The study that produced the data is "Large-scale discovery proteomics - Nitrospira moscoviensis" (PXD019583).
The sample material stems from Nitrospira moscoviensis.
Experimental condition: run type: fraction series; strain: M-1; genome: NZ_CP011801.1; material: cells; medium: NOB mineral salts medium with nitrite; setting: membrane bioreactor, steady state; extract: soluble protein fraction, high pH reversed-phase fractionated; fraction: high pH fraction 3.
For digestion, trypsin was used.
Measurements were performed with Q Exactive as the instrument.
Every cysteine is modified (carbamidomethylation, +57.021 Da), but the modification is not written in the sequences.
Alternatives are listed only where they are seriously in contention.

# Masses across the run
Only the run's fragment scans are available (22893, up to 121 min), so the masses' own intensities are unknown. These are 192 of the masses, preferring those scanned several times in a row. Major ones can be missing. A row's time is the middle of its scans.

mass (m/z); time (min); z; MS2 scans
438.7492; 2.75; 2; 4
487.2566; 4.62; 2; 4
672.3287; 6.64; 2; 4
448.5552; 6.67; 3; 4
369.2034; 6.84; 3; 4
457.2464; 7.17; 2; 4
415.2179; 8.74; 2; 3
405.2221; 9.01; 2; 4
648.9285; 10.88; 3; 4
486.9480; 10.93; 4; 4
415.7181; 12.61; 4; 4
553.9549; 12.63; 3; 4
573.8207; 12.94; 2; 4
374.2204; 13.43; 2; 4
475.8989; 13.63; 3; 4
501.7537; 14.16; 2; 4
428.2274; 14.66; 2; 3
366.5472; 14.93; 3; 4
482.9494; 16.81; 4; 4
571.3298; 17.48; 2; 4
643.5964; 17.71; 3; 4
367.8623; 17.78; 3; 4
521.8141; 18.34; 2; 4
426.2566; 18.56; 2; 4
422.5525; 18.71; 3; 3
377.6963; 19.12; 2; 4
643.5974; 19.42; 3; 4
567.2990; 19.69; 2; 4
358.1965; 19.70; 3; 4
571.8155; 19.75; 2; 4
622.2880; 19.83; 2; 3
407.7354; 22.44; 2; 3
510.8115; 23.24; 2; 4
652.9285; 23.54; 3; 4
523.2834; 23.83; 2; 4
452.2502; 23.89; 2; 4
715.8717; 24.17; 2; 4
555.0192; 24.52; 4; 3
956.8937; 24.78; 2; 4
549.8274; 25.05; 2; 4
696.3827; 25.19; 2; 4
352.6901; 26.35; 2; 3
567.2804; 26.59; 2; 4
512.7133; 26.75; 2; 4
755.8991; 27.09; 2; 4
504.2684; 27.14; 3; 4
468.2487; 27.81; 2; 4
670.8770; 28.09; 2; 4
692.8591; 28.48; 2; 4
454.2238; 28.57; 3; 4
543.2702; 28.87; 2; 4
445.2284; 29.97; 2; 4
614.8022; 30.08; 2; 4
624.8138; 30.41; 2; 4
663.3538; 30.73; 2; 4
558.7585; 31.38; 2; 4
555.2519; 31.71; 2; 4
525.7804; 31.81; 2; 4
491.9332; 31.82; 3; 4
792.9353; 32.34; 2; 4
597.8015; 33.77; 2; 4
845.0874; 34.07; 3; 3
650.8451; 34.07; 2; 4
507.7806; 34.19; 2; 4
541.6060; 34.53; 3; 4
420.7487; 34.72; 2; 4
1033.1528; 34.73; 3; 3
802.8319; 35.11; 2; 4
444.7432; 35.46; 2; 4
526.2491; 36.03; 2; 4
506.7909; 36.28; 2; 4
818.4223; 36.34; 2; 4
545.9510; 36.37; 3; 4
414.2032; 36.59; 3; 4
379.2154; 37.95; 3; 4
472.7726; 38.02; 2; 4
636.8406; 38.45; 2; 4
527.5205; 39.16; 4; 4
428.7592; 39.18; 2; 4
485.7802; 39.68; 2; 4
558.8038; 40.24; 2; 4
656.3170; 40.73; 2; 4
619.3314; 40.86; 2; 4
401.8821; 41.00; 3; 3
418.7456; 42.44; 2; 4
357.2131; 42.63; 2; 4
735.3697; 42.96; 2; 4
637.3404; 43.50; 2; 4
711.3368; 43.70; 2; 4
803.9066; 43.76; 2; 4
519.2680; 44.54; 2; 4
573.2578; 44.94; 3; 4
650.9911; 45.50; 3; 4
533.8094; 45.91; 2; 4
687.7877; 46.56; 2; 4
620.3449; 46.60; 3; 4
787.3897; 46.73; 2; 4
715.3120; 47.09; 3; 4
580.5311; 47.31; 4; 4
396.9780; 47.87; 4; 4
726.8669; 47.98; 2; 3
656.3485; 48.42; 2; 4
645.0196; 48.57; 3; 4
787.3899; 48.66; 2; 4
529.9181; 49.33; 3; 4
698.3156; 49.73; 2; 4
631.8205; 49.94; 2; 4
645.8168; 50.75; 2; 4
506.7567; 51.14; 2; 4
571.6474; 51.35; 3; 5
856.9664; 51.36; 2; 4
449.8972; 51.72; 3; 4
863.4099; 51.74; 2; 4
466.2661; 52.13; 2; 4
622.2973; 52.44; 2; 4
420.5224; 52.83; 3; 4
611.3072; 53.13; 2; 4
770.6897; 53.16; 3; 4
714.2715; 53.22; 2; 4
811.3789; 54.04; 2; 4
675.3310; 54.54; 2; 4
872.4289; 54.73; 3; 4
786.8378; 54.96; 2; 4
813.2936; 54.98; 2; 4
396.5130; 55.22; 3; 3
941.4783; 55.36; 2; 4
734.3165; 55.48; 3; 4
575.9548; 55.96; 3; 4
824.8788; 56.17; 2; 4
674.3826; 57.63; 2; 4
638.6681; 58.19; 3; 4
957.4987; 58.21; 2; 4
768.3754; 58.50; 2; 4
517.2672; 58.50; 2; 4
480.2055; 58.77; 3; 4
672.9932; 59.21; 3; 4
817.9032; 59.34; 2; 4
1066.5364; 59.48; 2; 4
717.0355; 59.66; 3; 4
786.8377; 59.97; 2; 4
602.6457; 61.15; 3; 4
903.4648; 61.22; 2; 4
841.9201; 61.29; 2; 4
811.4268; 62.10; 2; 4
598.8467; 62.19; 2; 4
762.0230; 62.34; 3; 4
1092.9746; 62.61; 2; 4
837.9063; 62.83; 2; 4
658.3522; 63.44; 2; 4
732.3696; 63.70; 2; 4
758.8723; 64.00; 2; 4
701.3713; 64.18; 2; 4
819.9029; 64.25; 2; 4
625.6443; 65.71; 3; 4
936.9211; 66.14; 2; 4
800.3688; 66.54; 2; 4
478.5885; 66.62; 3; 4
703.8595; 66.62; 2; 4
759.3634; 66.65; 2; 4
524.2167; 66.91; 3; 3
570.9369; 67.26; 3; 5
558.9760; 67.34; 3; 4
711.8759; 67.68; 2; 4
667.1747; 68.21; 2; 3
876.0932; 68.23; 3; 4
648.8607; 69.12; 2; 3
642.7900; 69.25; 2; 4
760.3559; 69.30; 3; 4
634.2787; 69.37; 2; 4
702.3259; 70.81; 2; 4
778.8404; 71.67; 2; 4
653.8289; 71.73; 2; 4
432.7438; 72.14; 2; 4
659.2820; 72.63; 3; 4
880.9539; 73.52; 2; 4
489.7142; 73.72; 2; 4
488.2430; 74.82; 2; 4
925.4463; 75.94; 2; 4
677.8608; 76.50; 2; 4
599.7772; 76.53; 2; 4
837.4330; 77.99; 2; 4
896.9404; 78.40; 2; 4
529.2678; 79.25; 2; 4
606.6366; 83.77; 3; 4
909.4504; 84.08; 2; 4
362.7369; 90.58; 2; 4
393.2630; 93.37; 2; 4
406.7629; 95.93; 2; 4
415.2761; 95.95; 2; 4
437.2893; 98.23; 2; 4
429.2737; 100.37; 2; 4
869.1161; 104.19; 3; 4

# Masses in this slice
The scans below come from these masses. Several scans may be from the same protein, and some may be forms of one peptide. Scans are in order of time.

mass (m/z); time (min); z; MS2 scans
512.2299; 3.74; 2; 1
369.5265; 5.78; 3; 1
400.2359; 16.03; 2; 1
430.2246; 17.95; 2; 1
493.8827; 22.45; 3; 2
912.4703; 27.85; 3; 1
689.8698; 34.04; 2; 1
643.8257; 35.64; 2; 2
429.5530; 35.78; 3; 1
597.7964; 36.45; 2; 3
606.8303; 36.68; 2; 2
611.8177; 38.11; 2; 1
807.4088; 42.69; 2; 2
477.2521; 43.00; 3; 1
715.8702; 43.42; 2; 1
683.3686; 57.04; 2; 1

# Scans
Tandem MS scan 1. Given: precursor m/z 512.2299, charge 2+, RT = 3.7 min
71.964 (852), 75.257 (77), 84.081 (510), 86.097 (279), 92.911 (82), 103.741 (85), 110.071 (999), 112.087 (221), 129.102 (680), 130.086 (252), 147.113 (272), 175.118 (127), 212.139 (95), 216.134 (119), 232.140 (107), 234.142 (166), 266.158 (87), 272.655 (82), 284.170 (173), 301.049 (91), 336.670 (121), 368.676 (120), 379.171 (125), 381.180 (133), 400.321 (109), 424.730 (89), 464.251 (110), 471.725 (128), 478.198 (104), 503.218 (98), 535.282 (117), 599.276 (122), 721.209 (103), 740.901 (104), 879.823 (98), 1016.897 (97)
Proposed peptide: EGTHAFM[Oxidation]SK 0.95
Ion assignments: 147.113 [y1]; 234.142 [y2]; 381.180 [y3]; 368.676 [y6++]; 129.102 [y1-H2O]; 130.086 [y1-NH3]; 216.134 [y2-H2O]; 464.251 [y4-CH4SO]; 478.198 [b5-H2O]; 84.081 [Imm-K-NH3]; 110.071 [Imm-H]

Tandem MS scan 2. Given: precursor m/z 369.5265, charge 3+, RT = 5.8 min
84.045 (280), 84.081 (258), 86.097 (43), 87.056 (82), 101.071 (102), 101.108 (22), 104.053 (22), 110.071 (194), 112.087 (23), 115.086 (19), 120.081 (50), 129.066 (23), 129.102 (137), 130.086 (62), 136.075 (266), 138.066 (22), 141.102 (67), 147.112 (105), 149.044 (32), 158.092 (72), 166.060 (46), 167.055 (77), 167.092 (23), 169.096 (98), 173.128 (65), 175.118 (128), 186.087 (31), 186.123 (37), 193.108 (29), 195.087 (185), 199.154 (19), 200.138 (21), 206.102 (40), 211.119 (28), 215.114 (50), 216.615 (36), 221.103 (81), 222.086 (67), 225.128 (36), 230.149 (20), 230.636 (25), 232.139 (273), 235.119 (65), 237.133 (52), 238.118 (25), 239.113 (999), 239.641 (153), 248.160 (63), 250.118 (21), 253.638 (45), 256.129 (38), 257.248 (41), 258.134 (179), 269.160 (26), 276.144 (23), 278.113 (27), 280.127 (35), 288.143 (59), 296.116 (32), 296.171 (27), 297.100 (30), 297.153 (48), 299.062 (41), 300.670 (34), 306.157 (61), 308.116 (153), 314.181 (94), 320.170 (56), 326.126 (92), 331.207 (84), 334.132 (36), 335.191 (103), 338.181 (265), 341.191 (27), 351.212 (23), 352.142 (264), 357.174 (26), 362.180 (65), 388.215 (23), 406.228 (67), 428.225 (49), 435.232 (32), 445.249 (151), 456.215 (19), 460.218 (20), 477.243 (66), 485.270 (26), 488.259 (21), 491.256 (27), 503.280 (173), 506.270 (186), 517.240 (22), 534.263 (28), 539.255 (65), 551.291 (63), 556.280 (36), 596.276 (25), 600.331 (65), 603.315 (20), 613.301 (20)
Proposed peptide: KANYGQNVGR 0.99
Ion assignments: 175.118 [y1]; 232.139 [y2]; 331.207 [y3]; 445.249 [y4]; 200.138 [b2]; 314.181 [b3]; 477.243 [b4]; 534.263 [b5]; 158.092 [y1-NH3]; 215.114 [y2-NH3]; 428.225 [y4-NH3]; 556.280 [y5-NH3]; 613.301 [y6-NH3]; 296.171 [b3-H2O]; 297.153 [b3-NH3]; 460.218 [b4-NH3]; 517.240 [b5-NH3]; 101.108 [a1]; 84.045 [Imm-Q-NH3]; 84.081 [Imm-K-NH3]; 87.056 [Imm-N]; 101.071 [Imm-Q]; 112.087 [Imm-R-NH3]; 136.075 [Imm-Y]
Apparently also in the isolation window: TVHPAPPASTK (3+, m/z 369.20): 147.112 [y1]; 248.160 [y2]; 335.191 [y3]; 338.181 [b3]; 406.228 [y4]; 435.232 [b4]; 503.280 [y5]; 506.270 [b5]; 600.331 [y6]

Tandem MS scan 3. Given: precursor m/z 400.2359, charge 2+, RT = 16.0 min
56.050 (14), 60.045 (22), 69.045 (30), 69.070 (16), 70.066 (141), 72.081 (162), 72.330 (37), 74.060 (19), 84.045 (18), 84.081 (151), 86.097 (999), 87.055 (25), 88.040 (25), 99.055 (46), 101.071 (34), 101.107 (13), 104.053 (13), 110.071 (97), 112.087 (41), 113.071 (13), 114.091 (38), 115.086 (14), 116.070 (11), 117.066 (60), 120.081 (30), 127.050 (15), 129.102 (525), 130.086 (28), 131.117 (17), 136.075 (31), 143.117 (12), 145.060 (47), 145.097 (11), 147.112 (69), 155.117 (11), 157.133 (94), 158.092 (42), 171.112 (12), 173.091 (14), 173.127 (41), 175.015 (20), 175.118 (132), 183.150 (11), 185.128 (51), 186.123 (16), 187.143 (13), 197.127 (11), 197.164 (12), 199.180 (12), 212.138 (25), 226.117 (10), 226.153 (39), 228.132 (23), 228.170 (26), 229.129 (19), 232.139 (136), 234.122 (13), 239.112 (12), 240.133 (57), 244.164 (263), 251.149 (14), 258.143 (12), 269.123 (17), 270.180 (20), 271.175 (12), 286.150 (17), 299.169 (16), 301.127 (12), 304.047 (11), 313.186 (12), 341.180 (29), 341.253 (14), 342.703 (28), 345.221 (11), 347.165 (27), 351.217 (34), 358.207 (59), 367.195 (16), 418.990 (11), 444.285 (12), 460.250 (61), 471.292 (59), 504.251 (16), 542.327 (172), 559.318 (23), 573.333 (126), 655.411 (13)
Proposed peptide: GSIALNPK 0.99
Ion assignments: 147.112 [y1]; 244.164 [y2]; 358.207 [y3]; 471.292 [y4]; 542.327 [y5]; 655.411 [y6]; 145.060 [b2]; 258.143 [b3]; 129.102 [y1-H2O]; 130.086 [y1-NH3]; 226.153 [y2-H2O]; 341.180 [y3-NH3]; 127.050 [b2-H2O]; 240.133 [b3-H2O]; 117.066 [a2]; 157.133 [internal IA-CO]; 185.128 [internal IA]; 228.132 [internal LN]; 299.169 [internal ALN]; 60.045 [Imm-S]; 70.066 [Imm-P]; 84.081 [Imm-K-NH3]; 86.097 [Imm-L/I]; 87.055 [Imm-N]; 101.107 [Imm-K]

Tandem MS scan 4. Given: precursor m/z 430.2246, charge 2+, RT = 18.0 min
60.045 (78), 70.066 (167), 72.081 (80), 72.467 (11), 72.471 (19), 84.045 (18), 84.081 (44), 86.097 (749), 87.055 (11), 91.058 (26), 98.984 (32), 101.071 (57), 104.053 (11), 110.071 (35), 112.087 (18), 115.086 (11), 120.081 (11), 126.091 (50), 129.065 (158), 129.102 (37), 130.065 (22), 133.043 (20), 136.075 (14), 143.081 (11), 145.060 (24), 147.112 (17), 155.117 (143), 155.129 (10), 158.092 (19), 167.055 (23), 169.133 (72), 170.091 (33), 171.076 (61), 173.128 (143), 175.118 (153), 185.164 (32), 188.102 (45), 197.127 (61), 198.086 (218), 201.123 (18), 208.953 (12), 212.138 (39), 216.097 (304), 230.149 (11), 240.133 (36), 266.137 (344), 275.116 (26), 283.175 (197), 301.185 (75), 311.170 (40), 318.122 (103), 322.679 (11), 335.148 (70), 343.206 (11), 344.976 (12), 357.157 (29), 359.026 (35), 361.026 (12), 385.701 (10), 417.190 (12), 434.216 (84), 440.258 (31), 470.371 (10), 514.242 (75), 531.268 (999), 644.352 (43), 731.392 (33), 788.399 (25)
Proposed peptide: AGSLPVCR 0.99
Ion assignments: 175.118 [y1]; 335.148 [y2]; 434.216 [y3]; 531.268 [y4]; 266.137 [y4++]; 644.352 [y5]; 322.679 [y5++]; 788.399 [y7]; 129.065 [b2]; 216.097 [b3]; 158.092 [y1-NH3]; 318.122 [y2-NH3]; 417.190 [y3-NH3]; 514.242 [y4-NH3]; 385.701 [y7-H2O++]; 198.086 [b3-H2O]; 311.170 [b4-H2O]; 101.071 [a2]; 188.102 [a3]; 145.060 [internal GS]; 169.133 [internal PV-CO]; 173.128 [internal SL-CO]; 197.127 [internal PV]; 201.123 [internal SL]; 357.157 [internal PVC]; 60.045 [Imm-S]; 70.066 [Imm-P]; 72.081 [Imm-V]; 86.097 [Imm-L/I]; 112.087 [Imm-R-NH3]; 133.043 [Imm-C(cam)]

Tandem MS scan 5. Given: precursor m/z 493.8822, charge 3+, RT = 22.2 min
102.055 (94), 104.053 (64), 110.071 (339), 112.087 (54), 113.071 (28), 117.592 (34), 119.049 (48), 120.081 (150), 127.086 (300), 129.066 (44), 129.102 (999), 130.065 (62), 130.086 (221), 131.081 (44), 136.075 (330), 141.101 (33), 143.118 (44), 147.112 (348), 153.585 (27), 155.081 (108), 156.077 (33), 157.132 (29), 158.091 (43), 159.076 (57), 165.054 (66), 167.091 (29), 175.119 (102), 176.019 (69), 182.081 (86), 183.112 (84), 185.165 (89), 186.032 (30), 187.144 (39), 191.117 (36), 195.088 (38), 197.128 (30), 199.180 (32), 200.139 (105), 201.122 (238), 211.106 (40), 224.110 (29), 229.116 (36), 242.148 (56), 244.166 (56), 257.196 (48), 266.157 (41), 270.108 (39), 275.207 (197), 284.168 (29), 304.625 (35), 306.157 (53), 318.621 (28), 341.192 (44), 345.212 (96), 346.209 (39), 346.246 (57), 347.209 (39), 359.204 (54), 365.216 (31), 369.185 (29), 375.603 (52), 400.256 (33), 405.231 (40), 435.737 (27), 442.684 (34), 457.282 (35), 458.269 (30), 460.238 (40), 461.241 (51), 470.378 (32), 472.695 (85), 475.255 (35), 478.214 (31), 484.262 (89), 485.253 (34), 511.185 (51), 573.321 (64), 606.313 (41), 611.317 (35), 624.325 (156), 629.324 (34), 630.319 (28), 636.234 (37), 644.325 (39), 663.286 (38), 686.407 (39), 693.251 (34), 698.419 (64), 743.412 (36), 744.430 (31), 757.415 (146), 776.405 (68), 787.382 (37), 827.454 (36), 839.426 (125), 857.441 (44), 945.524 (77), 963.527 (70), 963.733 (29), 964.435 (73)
Proposed peptide: GPDGDNHYPWGHK 0.99
Ion assignments: 147.112 [y1]; 284.168 [y2]; 341.192 [y3]; 624.325 [y5]; 787.382 [y6]; 663.286 [y11++]; 155.081 [b2]; 270.108 [b3]; 693.251 [b7]; 129.102 [y1-H2O]; 130.086 [y1-NH3]; 127.086 [a2]; 478.214 [internal PWGH]; 636.234 [internal PDGDNH]; 110.071 [Imm-H]; 136.075 [Imm-Y]

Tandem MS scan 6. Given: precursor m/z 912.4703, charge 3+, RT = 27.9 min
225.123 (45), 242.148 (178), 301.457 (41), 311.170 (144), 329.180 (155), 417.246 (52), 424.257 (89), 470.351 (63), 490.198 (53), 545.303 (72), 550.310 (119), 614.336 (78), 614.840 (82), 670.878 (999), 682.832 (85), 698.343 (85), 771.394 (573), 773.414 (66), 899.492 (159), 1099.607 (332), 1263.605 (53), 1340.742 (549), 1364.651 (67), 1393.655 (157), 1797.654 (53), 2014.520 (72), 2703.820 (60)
Proposed peptide: no peptide assigned

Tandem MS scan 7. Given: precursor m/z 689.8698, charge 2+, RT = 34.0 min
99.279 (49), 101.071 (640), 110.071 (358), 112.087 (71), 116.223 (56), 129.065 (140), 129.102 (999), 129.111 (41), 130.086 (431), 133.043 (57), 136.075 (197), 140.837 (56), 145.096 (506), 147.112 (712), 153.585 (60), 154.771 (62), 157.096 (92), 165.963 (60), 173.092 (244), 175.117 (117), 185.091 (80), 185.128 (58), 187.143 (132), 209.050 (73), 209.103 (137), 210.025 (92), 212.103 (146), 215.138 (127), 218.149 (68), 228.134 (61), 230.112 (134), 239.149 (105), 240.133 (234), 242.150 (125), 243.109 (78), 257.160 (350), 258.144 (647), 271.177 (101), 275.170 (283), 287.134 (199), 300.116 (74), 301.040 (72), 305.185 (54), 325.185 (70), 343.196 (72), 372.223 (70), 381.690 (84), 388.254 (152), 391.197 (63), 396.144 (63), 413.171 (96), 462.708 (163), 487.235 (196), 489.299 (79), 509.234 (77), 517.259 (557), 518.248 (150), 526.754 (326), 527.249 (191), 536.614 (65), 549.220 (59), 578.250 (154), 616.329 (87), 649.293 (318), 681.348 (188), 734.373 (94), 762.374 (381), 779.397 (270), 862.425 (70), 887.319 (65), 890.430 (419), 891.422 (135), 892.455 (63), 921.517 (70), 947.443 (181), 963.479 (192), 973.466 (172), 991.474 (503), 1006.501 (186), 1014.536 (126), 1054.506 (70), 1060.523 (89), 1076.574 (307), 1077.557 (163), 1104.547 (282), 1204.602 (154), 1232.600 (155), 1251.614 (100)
Proposed peptide: RYEEALQTLQK 0.99
Ion assignments: 147.112 [y1]; 275.170 [y2]; 388.254 [y3]; 489.299 [y4]; 578.250 [b4]; 649.293 [b5]; 762.374 [b6]; 381.690 [b6++]; 890.430 [b7]; 991.474 [b8]; 1104.547 [b9]; 1232.600 [b10]; 129.102 [y1-H2O]; 130.086 [y1-NH3]; 257.160 [y2-H2O]; 258.144 [y2-NH3]; 1204.602 [y10-H2O]; 973.466 [b8-H2O]; 487.235 [b8-H2O++]; 129.111 [a1]; 734.373 [a6]; 963.479 [a8]; 681.348 [p-NH3++]; 325.185 [internal LQT-H2O]; 343.196 [internal LQT]; 101.071 [Imm-Q]; 112.087 [Imm-R-NH3]; 136.075 [Imm-Y]

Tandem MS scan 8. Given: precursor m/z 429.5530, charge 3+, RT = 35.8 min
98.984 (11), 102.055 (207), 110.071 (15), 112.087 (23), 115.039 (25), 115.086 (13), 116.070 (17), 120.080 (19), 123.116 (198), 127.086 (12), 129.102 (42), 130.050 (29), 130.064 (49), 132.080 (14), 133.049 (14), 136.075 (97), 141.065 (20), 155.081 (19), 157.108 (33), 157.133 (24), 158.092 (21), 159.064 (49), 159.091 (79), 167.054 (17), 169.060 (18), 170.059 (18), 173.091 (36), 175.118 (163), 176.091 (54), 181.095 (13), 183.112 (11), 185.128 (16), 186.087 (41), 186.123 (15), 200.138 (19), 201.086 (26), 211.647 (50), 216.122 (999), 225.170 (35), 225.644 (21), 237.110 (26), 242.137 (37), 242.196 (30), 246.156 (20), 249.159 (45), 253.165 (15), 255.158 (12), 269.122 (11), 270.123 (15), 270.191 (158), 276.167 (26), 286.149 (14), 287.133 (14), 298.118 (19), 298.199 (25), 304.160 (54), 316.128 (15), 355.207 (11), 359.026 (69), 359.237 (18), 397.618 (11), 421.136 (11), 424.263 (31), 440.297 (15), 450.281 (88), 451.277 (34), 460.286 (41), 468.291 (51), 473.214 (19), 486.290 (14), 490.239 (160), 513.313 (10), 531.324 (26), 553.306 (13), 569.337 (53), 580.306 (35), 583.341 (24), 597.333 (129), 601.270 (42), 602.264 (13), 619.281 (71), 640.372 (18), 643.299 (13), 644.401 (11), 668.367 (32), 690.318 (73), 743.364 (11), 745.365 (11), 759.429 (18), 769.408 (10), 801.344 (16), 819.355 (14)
Proposed peptide: RLPTEAEWER 0.99
Ion assignments: 175.118 [y1]; 304.160 [y2]; 490.239 [y3]; 619.281 [y4]; 690.318 [y5]; 819.355 [y6]; 270.191 [b2]; 468.291 [b4]; 597.333 [b5]; 668.367 [b6]; 157.108 [y1-H2O]; 158.092 [y1-NH3]; 286.149 [y2-H2O]; 287.133 [y2-NH3]; 473.214 [y3-NH3]; 237.110 [y3-NH3++]; 601.270 [y4-H2O]; 801.344 [y6-H2O]; 253.165 [b2-NH3]; 127.086 [b2-NH3++]; 450.281 [b4-H2O]; 225.644 [b4-H2O++]; 580.306 [b5-NH3]; 242.196 [a2]; 440.297 [a4]; 569.337 [a5]; 640.372 [a6]; 102.055 [Imm-E]; 112.087 [Imm-R-NH3]; 159.091 [Imm-W]

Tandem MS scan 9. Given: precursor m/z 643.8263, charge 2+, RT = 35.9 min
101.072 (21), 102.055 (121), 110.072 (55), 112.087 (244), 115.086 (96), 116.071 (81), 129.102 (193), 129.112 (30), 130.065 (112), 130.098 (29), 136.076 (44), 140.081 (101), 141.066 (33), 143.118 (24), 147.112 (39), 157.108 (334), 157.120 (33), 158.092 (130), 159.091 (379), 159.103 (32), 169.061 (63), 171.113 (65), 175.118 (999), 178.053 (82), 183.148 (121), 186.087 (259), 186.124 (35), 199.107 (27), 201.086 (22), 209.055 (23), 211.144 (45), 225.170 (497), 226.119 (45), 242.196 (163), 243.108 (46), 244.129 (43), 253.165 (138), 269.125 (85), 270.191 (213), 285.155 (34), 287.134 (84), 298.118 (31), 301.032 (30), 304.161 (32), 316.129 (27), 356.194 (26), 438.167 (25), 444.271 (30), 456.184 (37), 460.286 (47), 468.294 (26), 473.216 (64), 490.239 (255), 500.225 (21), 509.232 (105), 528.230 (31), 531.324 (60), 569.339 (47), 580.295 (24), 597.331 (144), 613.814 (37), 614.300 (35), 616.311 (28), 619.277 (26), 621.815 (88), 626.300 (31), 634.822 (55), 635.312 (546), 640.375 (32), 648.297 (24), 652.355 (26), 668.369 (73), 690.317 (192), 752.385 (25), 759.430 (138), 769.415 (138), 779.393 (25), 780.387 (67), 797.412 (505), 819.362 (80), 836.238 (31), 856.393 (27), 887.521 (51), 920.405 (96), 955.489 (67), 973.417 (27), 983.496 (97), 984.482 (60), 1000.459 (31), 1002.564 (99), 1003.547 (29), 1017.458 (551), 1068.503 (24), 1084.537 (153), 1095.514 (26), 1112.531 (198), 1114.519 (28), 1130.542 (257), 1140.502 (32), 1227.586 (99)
The same neutral mass as scan 8, at another charge and at about the same time. Recurring here: scan 8's b5, b6, y1, y2, y3, y4, y5 and y6.
Proposed peptide: RLPTEAEWER 0.99
Ion assignments: 175.118 [y1]; 304.161 [y2]; 490.239 [y3]; 619.277 [y4]; 690.317 [y5]; 819.362 [y6]; 920.405 [y7]; 1017.458 [y8]; 509.232 [y8++]; 1130.542 [y9]; 270.191 [b2]; 468.294 [b4]; 597.331 [b5]; 668.369 [b6]; 797.412 [b7]; 983.496 [b8]; 1112.531 [b9]; 157.108 [y1-H2O]; 158.092 [y1-NH3]; 287.134 [y2-NH3]; 473.216 [y3-NH3]; 500.225 [y8-H2O++]; 253.165 [b2-NH3]; 780.387 [b7-NH3]; 1095.514 [b9-NH3]; 129.112 [a1]; 242.196 [a2]; 569.339 [a5]; 640.375 [a6]; 769.415 [a7]; 955.489 [a8]; 1084.537 [a9]; 634.822 [p-H2O++]; 635.312 [p-NH3++]; 171.113 [internal PT-CO]; 183.148 [internal LP-CO]; 199.107 [internal PT]; 201.086 [internal EA]; 211.144 [internal LP]; 298.118 [internal EW-H2O]; 316.129 [internal EW]; 528.230 [internal PTEAE]; 102.055 [Imm-E]; 112.087 [Imm-R-NH3]; 159.091 [Imm-W]

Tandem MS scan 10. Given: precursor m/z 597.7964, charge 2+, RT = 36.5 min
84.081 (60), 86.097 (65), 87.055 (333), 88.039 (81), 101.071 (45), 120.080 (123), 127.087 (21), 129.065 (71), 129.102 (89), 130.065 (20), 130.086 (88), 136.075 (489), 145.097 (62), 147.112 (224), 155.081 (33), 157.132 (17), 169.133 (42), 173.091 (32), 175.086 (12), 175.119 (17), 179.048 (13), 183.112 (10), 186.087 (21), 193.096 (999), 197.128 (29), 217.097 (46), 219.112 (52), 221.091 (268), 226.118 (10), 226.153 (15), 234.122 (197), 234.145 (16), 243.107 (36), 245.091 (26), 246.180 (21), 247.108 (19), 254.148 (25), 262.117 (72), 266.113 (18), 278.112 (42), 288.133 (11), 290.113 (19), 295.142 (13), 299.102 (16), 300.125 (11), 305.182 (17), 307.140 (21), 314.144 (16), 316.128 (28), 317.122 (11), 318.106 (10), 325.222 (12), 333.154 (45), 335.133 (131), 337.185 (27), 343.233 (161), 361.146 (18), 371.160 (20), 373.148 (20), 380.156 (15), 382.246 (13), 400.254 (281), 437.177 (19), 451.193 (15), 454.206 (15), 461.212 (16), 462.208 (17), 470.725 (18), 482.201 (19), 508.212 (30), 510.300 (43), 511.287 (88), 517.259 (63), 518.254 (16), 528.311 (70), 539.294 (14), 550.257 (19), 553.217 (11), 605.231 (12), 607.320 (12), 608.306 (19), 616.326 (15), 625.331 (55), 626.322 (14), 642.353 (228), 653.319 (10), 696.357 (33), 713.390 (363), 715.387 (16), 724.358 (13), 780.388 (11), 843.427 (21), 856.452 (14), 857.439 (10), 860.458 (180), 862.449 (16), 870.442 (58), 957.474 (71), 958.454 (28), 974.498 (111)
Proposed peptide: GYNFANQGPVK 0.99
Ion assignments: 147.112 [y1]; 246.180 [y2]; 343.233 [y3]; 400.254 [y4]; 528.311 [y5]; 642.353 [y6]; 713.390 [y7]; 860.458 [y8]; 974.498 [y9]; 221.091 [b2]; 335.133 [b3]; 482.201 [b4]; 129.102 [y1-H2O]; 130.086 [y1-NH3]; 325.222 [y3-H2O]; 511.287 [y5-NH3]; 625.331 [y6-NH3]; 696.357 [y7-NH3]; 843.427 [y8-NH3]; 957.474 [y9-NH3]; 317.122 [b3-H2O]; 318.106 [b3-NH3]; 193.096 [a2]; 307.140 [a3]; 454.206 [a4]; 127.087 [internal GP-CO]; 155.081 [internal GP]; 169.133 [internal PV-CO]; 186.087 [internal AN]; 197.128 [internal PV]; 219.112 [internal FA]; 234.122 [internal NF-CO]; 243.107 [internal NQ]; 254.148 [internal GPV]; 262.117 [internal NF]; 278.112 [internal YN]; 314.144 [internal ANQ]; 333.154 [internal NFA]; 461.212 [internal FANQ]; 84.081 [Imm-K-NH3]; 87.055 [Imm-N]; 101.071 [Imm-Q]; 120.080 [Imm-F]; 136.075 [Imm-Y]

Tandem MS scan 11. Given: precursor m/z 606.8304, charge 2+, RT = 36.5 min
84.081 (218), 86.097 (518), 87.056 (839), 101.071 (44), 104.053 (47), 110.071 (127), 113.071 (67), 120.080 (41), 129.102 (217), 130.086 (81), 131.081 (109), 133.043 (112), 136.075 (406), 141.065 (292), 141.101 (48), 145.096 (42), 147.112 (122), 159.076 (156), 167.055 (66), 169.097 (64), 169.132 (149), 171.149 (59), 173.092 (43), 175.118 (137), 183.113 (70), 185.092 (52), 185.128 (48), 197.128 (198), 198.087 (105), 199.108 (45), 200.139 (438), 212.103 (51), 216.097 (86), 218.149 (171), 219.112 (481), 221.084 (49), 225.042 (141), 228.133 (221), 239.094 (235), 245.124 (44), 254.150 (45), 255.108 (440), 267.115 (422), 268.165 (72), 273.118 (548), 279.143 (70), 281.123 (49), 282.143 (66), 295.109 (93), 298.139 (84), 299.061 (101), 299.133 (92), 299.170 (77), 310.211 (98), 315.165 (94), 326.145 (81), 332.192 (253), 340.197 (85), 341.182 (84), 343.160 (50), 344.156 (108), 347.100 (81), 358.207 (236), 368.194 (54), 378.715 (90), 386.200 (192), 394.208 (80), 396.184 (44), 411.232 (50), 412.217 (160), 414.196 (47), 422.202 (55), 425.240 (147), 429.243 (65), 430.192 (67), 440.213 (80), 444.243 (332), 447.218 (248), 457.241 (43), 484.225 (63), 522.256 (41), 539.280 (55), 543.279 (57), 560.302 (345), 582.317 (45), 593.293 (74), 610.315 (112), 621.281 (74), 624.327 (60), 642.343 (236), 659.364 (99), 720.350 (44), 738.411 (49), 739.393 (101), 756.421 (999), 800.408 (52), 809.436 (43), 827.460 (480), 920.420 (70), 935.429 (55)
Proposed peptide: GTNIAPVLDNAK 0.99
Ion assignments: 147.112 [y1]; 218.149 [y2]; 332.192 [y3]; 447.218 [y4]; 560.302 [y5]; 659.364 [y6]; 756.421 [y7]; 378.715 [y7++]; 827.460 [y8]; 159.076 [b2]; 273.118 [b3]; 386.200 [b4]; 457.241 [b5]; 129.102 [y1-H2O]; 130.086 [y1-NH3]; 315.165 [y3-NH3]; 430.192 [y4-NH3]; 543.279 [y5-NH3]; 642.343 [y6-NH3]; 738.411 [y7-H2O]; 739.393 [y7-NH3]; 141.065 [b2-H2O]; 255.108 [b3-H2O]; 368.194 [b4-H2O]; 440.213 [b5-NH3]; 131.081 [a2]; 245.124 [a3]; 358.207 [a4]; 429.243 [a5]; 141.101 [internal AP-CO]; 169.097 [internal AP]; 169.132 [internal PV-CO]; 185.128 [internal IA]; 197.128 [internal PV]; 198.087 [internal TN-H2O]; 216.097 [internal TN]; 228.133 [internal NI]; 268.165 [internal APV]; 299.170 [internal NIA]; 310.211 [internal PVL]; 343.160 [internal LDN]; 414.196 [internal LDNA]; 425.240 [internal PVLD]; 539.280 [internal PVLDN]; 610.315 [internal PVLDNA]; 84.081 [Imm-K-NH3]; 86.097 [Imm-L/I]; 87.056 [Imm-N]
Apparently also in the isolation window: KATAEDLAACDALCTNVHGHDR (4+, m/z 607.03): 175.118 [y1]; 200.139 [b2]; 484.225 [y4]; 621.281 [y5]; 720.350 [y6]; 800.408 [b8]

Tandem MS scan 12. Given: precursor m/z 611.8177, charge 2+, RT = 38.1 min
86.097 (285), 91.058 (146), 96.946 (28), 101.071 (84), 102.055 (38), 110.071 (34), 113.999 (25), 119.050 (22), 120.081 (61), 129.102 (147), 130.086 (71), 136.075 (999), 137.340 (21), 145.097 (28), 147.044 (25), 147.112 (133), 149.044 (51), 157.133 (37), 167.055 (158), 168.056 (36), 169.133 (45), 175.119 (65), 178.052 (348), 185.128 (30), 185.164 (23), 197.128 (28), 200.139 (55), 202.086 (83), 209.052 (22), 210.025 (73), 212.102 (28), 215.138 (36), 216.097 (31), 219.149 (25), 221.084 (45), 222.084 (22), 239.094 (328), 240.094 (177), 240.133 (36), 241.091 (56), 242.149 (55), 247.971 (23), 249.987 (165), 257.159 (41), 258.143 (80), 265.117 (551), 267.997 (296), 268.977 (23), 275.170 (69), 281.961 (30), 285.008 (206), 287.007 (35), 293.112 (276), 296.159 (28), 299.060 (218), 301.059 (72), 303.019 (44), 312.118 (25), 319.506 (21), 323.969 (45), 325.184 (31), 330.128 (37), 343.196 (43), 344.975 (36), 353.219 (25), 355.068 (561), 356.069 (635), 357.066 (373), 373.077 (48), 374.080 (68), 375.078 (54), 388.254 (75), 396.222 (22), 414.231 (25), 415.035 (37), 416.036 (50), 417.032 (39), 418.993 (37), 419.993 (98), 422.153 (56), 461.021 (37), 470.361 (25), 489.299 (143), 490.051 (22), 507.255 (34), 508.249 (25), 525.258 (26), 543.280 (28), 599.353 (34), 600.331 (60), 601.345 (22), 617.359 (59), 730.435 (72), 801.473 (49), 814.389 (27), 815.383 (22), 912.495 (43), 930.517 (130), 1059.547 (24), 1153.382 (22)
Relative to scan 7, this peptide measures about 156.10 Da lighter. Shared peaks include that scan's y1, y2, y3 and y4. Shifted by that mass: that scan's b4 to 422.153 (b3 here).
Proposed peptide: YEEALQTLQK 0.99
Ion assignments: 147.112 [y1]; 275.170 [y2]; 388.254 [y3]; 489.299 [y4]; 617.359 [y5]; 730.435 [y6]; 801.473 [y7]; 930.517 [y8]; 1059.547 [y9]; 293.112 [b2]; 422.153 [b3]; 129.102 [y1-H2O]; 130.086 [y1-NH3]; 257.159 [y2-H2O]; 258.143 [y2-NH3]; 599.353 [y5-H2O]; 600.331 [y5-NH3]; 912.495 [y8-H2O]; 265.117 [a2]; 312.118 [internal EEA-H2O]; 325.184 [internal LQT-H2O]; 330.128 [internal EEA]; 343.196 [internal LQT]; 414.231 [internal ALQT]; 86.097 [Imm-L/I]; 101.071 [Imm-Q]; 102.055 [Imm-E]; 136.075 [Imm-Y]

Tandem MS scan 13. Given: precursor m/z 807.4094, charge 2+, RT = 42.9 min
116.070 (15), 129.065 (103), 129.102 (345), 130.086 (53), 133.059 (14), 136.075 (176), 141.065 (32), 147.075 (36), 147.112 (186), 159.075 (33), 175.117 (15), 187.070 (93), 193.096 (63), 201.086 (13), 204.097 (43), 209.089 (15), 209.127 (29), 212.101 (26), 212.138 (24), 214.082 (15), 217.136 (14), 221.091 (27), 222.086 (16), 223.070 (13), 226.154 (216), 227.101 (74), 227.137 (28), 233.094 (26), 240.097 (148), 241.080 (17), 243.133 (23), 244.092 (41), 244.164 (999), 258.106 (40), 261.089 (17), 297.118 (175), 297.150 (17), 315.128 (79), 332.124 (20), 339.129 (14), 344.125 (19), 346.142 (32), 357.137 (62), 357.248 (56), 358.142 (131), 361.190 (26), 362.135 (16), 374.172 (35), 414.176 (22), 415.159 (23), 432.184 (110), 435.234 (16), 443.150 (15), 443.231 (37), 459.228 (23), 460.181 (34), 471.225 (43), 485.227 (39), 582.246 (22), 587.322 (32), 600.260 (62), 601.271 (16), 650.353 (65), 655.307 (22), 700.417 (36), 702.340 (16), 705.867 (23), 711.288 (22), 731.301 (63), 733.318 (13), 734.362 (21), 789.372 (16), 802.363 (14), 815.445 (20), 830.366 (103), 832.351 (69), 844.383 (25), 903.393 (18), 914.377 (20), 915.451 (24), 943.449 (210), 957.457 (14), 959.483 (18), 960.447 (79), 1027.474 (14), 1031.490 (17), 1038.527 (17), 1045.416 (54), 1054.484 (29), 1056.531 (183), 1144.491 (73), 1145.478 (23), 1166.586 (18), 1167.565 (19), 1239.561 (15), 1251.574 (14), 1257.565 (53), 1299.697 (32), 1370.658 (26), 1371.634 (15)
Proposed peptide: ADQPGSDKDMVLIPK 0.99
Ion assignments: 147.112 [y1]; 244.164 [y2]; 357.248 [y3]; 1299.697 [y12]; 650.353 [y12++]; 187.070 [b2]; 315.128 [b3]; 914.377 [b9]; 1045.416 [b10]; 1144.491 [b11]; 1257.565 [b12]; 1370.658 [b13]; 734.362 [b14++]; 129.102 [y1-H2O]; 130.086 [y1-NH3]; 226.154 [y2-H2O]; 227.137 [y2-NH3]; 705.867 [y13-NH3++]; 297.118 [b3-H2O]; 1239.561 [b12-H2O]; 159.075 [a2]; 346.142 [internal DMV]; 357.137 [internal PGSD]; 459.228 [internal DMVL]; 600.260 [internal PGSDKD]

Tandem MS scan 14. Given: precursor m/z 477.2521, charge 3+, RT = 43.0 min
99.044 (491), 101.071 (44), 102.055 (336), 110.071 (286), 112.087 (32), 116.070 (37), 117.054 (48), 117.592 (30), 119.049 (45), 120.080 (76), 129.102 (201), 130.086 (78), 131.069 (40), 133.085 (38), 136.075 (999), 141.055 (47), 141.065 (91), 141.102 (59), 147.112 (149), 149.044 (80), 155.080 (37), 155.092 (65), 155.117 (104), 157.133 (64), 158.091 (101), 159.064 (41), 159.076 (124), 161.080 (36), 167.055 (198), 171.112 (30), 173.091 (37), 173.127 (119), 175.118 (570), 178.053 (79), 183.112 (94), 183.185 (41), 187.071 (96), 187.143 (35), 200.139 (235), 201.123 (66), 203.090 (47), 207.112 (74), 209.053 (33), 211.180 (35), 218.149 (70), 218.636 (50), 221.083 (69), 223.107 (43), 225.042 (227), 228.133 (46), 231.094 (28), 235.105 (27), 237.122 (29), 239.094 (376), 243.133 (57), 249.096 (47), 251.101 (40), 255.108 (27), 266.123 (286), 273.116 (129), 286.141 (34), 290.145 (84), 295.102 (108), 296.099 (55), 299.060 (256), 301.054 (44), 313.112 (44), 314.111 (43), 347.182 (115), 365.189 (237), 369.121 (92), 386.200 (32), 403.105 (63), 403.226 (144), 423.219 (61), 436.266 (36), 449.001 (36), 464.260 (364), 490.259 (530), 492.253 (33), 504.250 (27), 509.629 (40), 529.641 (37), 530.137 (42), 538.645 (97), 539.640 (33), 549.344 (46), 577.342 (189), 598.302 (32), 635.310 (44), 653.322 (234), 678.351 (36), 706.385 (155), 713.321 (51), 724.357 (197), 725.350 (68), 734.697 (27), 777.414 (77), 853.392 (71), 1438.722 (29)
Proposed peptide: HQVVLEAYSIDR 0.99
Ion assignments: 175.118 [y1]; 290.145 [y2]; 403.226 [y3]; 490.259 [y4]; 653.322 [y5]; 724.357 [y6]; 853.392 [y7]; 266.123 [b2]; 365.189 [b3]; 464.260 [b4]; 577.342 [b5]; 706.385 [b6]; 777.414 [b7]; 158.091 [y1-NH3]; 273.116 [y2-NH3]; 386.200 [y3-NH3]; 237.122 [y4-NH3++]; 635.310 [y5-H2O]; 249.096 [b2-NH3]; 347.182 [b3-H2O]; 436.266 [a4]; 549.344 [a5]; 173.127 [internal SI-CO]; 183.112 [internal SI-H2O]; 200.139 [internal QV-CO]; 201.123 [internal SI]; 207.112 [internal AY-CO]; 223.107 [internal YS-CO]; 228.133 [internal QV]; 235.105 [internal AY]; 243.133 [internal LE]; 251.101 [internal YS]; 101.071 [Imm-Q]; 102.055 [Imm-E]; 110.071 [Imm-H]; 112.087 [Imm-R-NH3]; 136.075 [Imm-Y]

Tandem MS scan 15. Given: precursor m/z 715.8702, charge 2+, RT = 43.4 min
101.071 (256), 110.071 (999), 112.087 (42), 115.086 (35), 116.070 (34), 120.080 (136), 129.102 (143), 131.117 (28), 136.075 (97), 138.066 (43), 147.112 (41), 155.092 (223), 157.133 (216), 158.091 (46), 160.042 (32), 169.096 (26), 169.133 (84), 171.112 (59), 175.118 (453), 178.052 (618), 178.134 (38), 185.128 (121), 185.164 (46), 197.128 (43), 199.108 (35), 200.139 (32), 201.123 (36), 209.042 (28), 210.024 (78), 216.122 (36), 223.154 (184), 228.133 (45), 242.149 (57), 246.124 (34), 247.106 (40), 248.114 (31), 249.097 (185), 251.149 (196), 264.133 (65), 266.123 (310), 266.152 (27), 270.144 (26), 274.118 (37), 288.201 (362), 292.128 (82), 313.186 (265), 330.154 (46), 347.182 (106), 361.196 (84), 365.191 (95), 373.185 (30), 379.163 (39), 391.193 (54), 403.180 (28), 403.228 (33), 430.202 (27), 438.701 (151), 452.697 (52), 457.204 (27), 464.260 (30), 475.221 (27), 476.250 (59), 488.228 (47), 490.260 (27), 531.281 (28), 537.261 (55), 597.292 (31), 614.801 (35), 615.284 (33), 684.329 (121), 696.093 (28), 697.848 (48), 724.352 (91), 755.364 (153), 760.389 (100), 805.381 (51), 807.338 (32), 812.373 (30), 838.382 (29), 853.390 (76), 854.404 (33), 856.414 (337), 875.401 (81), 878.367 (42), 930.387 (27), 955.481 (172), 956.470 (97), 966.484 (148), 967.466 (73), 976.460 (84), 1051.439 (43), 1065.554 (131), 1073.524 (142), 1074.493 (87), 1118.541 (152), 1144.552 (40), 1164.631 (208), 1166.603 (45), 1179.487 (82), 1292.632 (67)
Proposed peptide: HQVVLEAYSIDR as its M+1 isotope 0.90
Ion assignments: 175.118 [y1]; 403.228 [y3]; 490.260 [y4]; 724.352 [y6]; 966.484 [y8]; 1065.554 [y9]; 1164.631 [y10]; 266.123 [b2]; 365.191 [b3]; 464.260 [b4]; 158.091 [y1-NH3]; 248.114 [b2-H2O]; 249.097 [b2-NH3]; 347.182 [b3-H2O]; 760.389 [b7-NH3]; 101.071 [Imm-Q]; 110.071 [Imm-H]; 112.087 [Imm-R-NH3]; 136.075 [Imm-Y]

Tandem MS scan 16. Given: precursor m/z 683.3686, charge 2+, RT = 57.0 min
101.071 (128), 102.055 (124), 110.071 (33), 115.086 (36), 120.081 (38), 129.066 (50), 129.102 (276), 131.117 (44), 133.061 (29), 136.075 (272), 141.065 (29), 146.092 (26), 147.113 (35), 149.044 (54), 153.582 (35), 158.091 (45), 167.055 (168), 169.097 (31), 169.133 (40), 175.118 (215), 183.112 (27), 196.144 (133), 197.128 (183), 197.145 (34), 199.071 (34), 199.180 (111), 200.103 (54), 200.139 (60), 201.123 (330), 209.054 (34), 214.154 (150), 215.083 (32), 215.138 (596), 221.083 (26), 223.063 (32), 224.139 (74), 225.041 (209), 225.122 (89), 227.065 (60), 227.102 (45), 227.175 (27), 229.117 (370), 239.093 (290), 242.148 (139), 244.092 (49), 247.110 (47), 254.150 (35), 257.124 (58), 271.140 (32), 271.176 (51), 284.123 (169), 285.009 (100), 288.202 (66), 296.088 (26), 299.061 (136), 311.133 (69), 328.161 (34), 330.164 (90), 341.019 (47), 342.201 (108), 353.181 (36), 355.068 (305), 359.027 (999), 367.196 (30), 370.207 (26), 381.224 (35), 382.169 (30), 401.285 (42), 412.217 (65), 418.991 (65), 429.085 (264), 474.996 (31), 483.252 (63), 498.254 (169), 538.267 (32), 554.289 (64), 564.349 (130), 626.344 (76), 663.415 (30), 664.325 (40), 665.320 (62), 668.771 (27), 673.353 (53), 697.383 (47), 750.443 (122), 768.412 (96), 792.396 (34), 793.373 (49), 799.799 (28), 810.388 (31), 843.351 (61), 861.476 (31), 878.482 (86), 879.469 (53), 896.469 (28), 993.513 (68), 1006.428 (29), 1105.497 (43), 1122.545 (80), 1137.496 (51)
Proposed peptide: DLLQQAAKPADPV 0.99
Ion assignments: 215.138 [y2]; 330.164 [y3]; 498.254 [y5]; 626.344 [y6]; 697.383 [y7]; 768.412 [y8]; 896.469 [y9]; 229.117 [b2]; 342.201 [b3]; 197.128 [y2-H2O]; 201.123 [a2]; 271.140 [internal QAA]; 271.176 [internal AAK]; 284.123 [internal PAD]; 328.161 [internal QQA]; 370.207 [internal LQQ]; 412.217 [internal KPAD]; 101.071 [Imm-Q]

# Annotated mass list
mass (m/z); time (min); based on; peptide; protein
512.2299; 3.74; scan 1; EGTHAFM[Oxidation]SK; Uncharacterized protein (A0A0K2G8Y3)
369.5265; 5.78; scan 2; KANYGQNVGR; Sulfatase-modifying factor enzyme-like domain-containing protein (A0A0K2G7I8)
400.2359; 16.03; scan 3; GSIALNPK; Sulfatase-modifying factor enzyme-like domain-containing protein (A0A0K2G7I8)
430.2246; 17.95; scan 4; AGSLPVCR; metF
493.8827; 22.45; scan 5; GPDGDNHYPWGHK; Sulfatase-modifying factor enzyme-like domain-containing protein (A0A0K2G7I8)
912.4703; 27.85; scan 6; no label; -
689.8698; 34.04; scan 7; RYEEALQTLQK; Uncharacterized protein (A0A0K2G8Y3)
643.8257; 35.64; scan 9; RLPTEAEWER; Sulfatase-modifying factor enzyme-like domain-containing protein (A0A0K2G7I8)
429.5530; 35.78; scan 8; RLPTEAEWER; Sulfatase-modifying factor enzyme-like domain-containing protein (A0A0K2G7I8)
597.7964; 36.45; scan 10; GYNFANQGPVK; Sulfatase-modifying factor enzyme-like domain-containing protein (A0A0K2G7I8)
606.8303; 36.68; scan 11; GTNIAPVLDNAK; metF
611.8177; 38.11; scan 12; YEEALQTLQK; Uncharacterized protein (A0A0K2G8Y3)
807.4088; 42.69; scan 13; ADQPGSDKDMVLIPK; Sulfatase-modifying factor enzyme-like domain-containing protein (A0A0K2G7I8)
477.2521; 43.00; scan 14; HQVVLEAYSIDR; Sulfatase-modifying factor enzyme-like domain-containing protein (A0A0K2G7I8)
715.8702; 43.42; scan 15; HQVVLEAYSIDR as its M+1 isotope; Sulfatase-modifying factor enzyme-like domain-containing protein (A0A0K2G7I8)
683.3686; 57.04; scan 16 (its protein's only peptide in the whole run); DLLQQAAKPADPV; CBS domain-containing protein (A0A0K2GI67) (rests on one peptide)

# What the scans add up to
- Scans 1, 7 and 12: 3 peptides of Uncharacterized protein (NITMOv2_0971, A0A0K2G8Y3). These scans cover residues 92-100 and 169-179 of its 465 residues.
- Scans 2, 3, 5, 8, 9, 10, 13, 14 and 15: 7 peptides of Sulfatase-modifying factor enzyme-like domain-containing protein (NITMOv2_0132, A0A0K2G7I8). These scans cover residues 26-40, 56-67, 120-129, 133-145, 150-159, 197-204 and 209-219 of its 321 residues.
- Scans 4 and 11: 2 peptides of Methylenetetrahydrofolate reductase (metF, A0A0K2G846). These scans cover residues 29-40 and 61-68 of its 296 residues.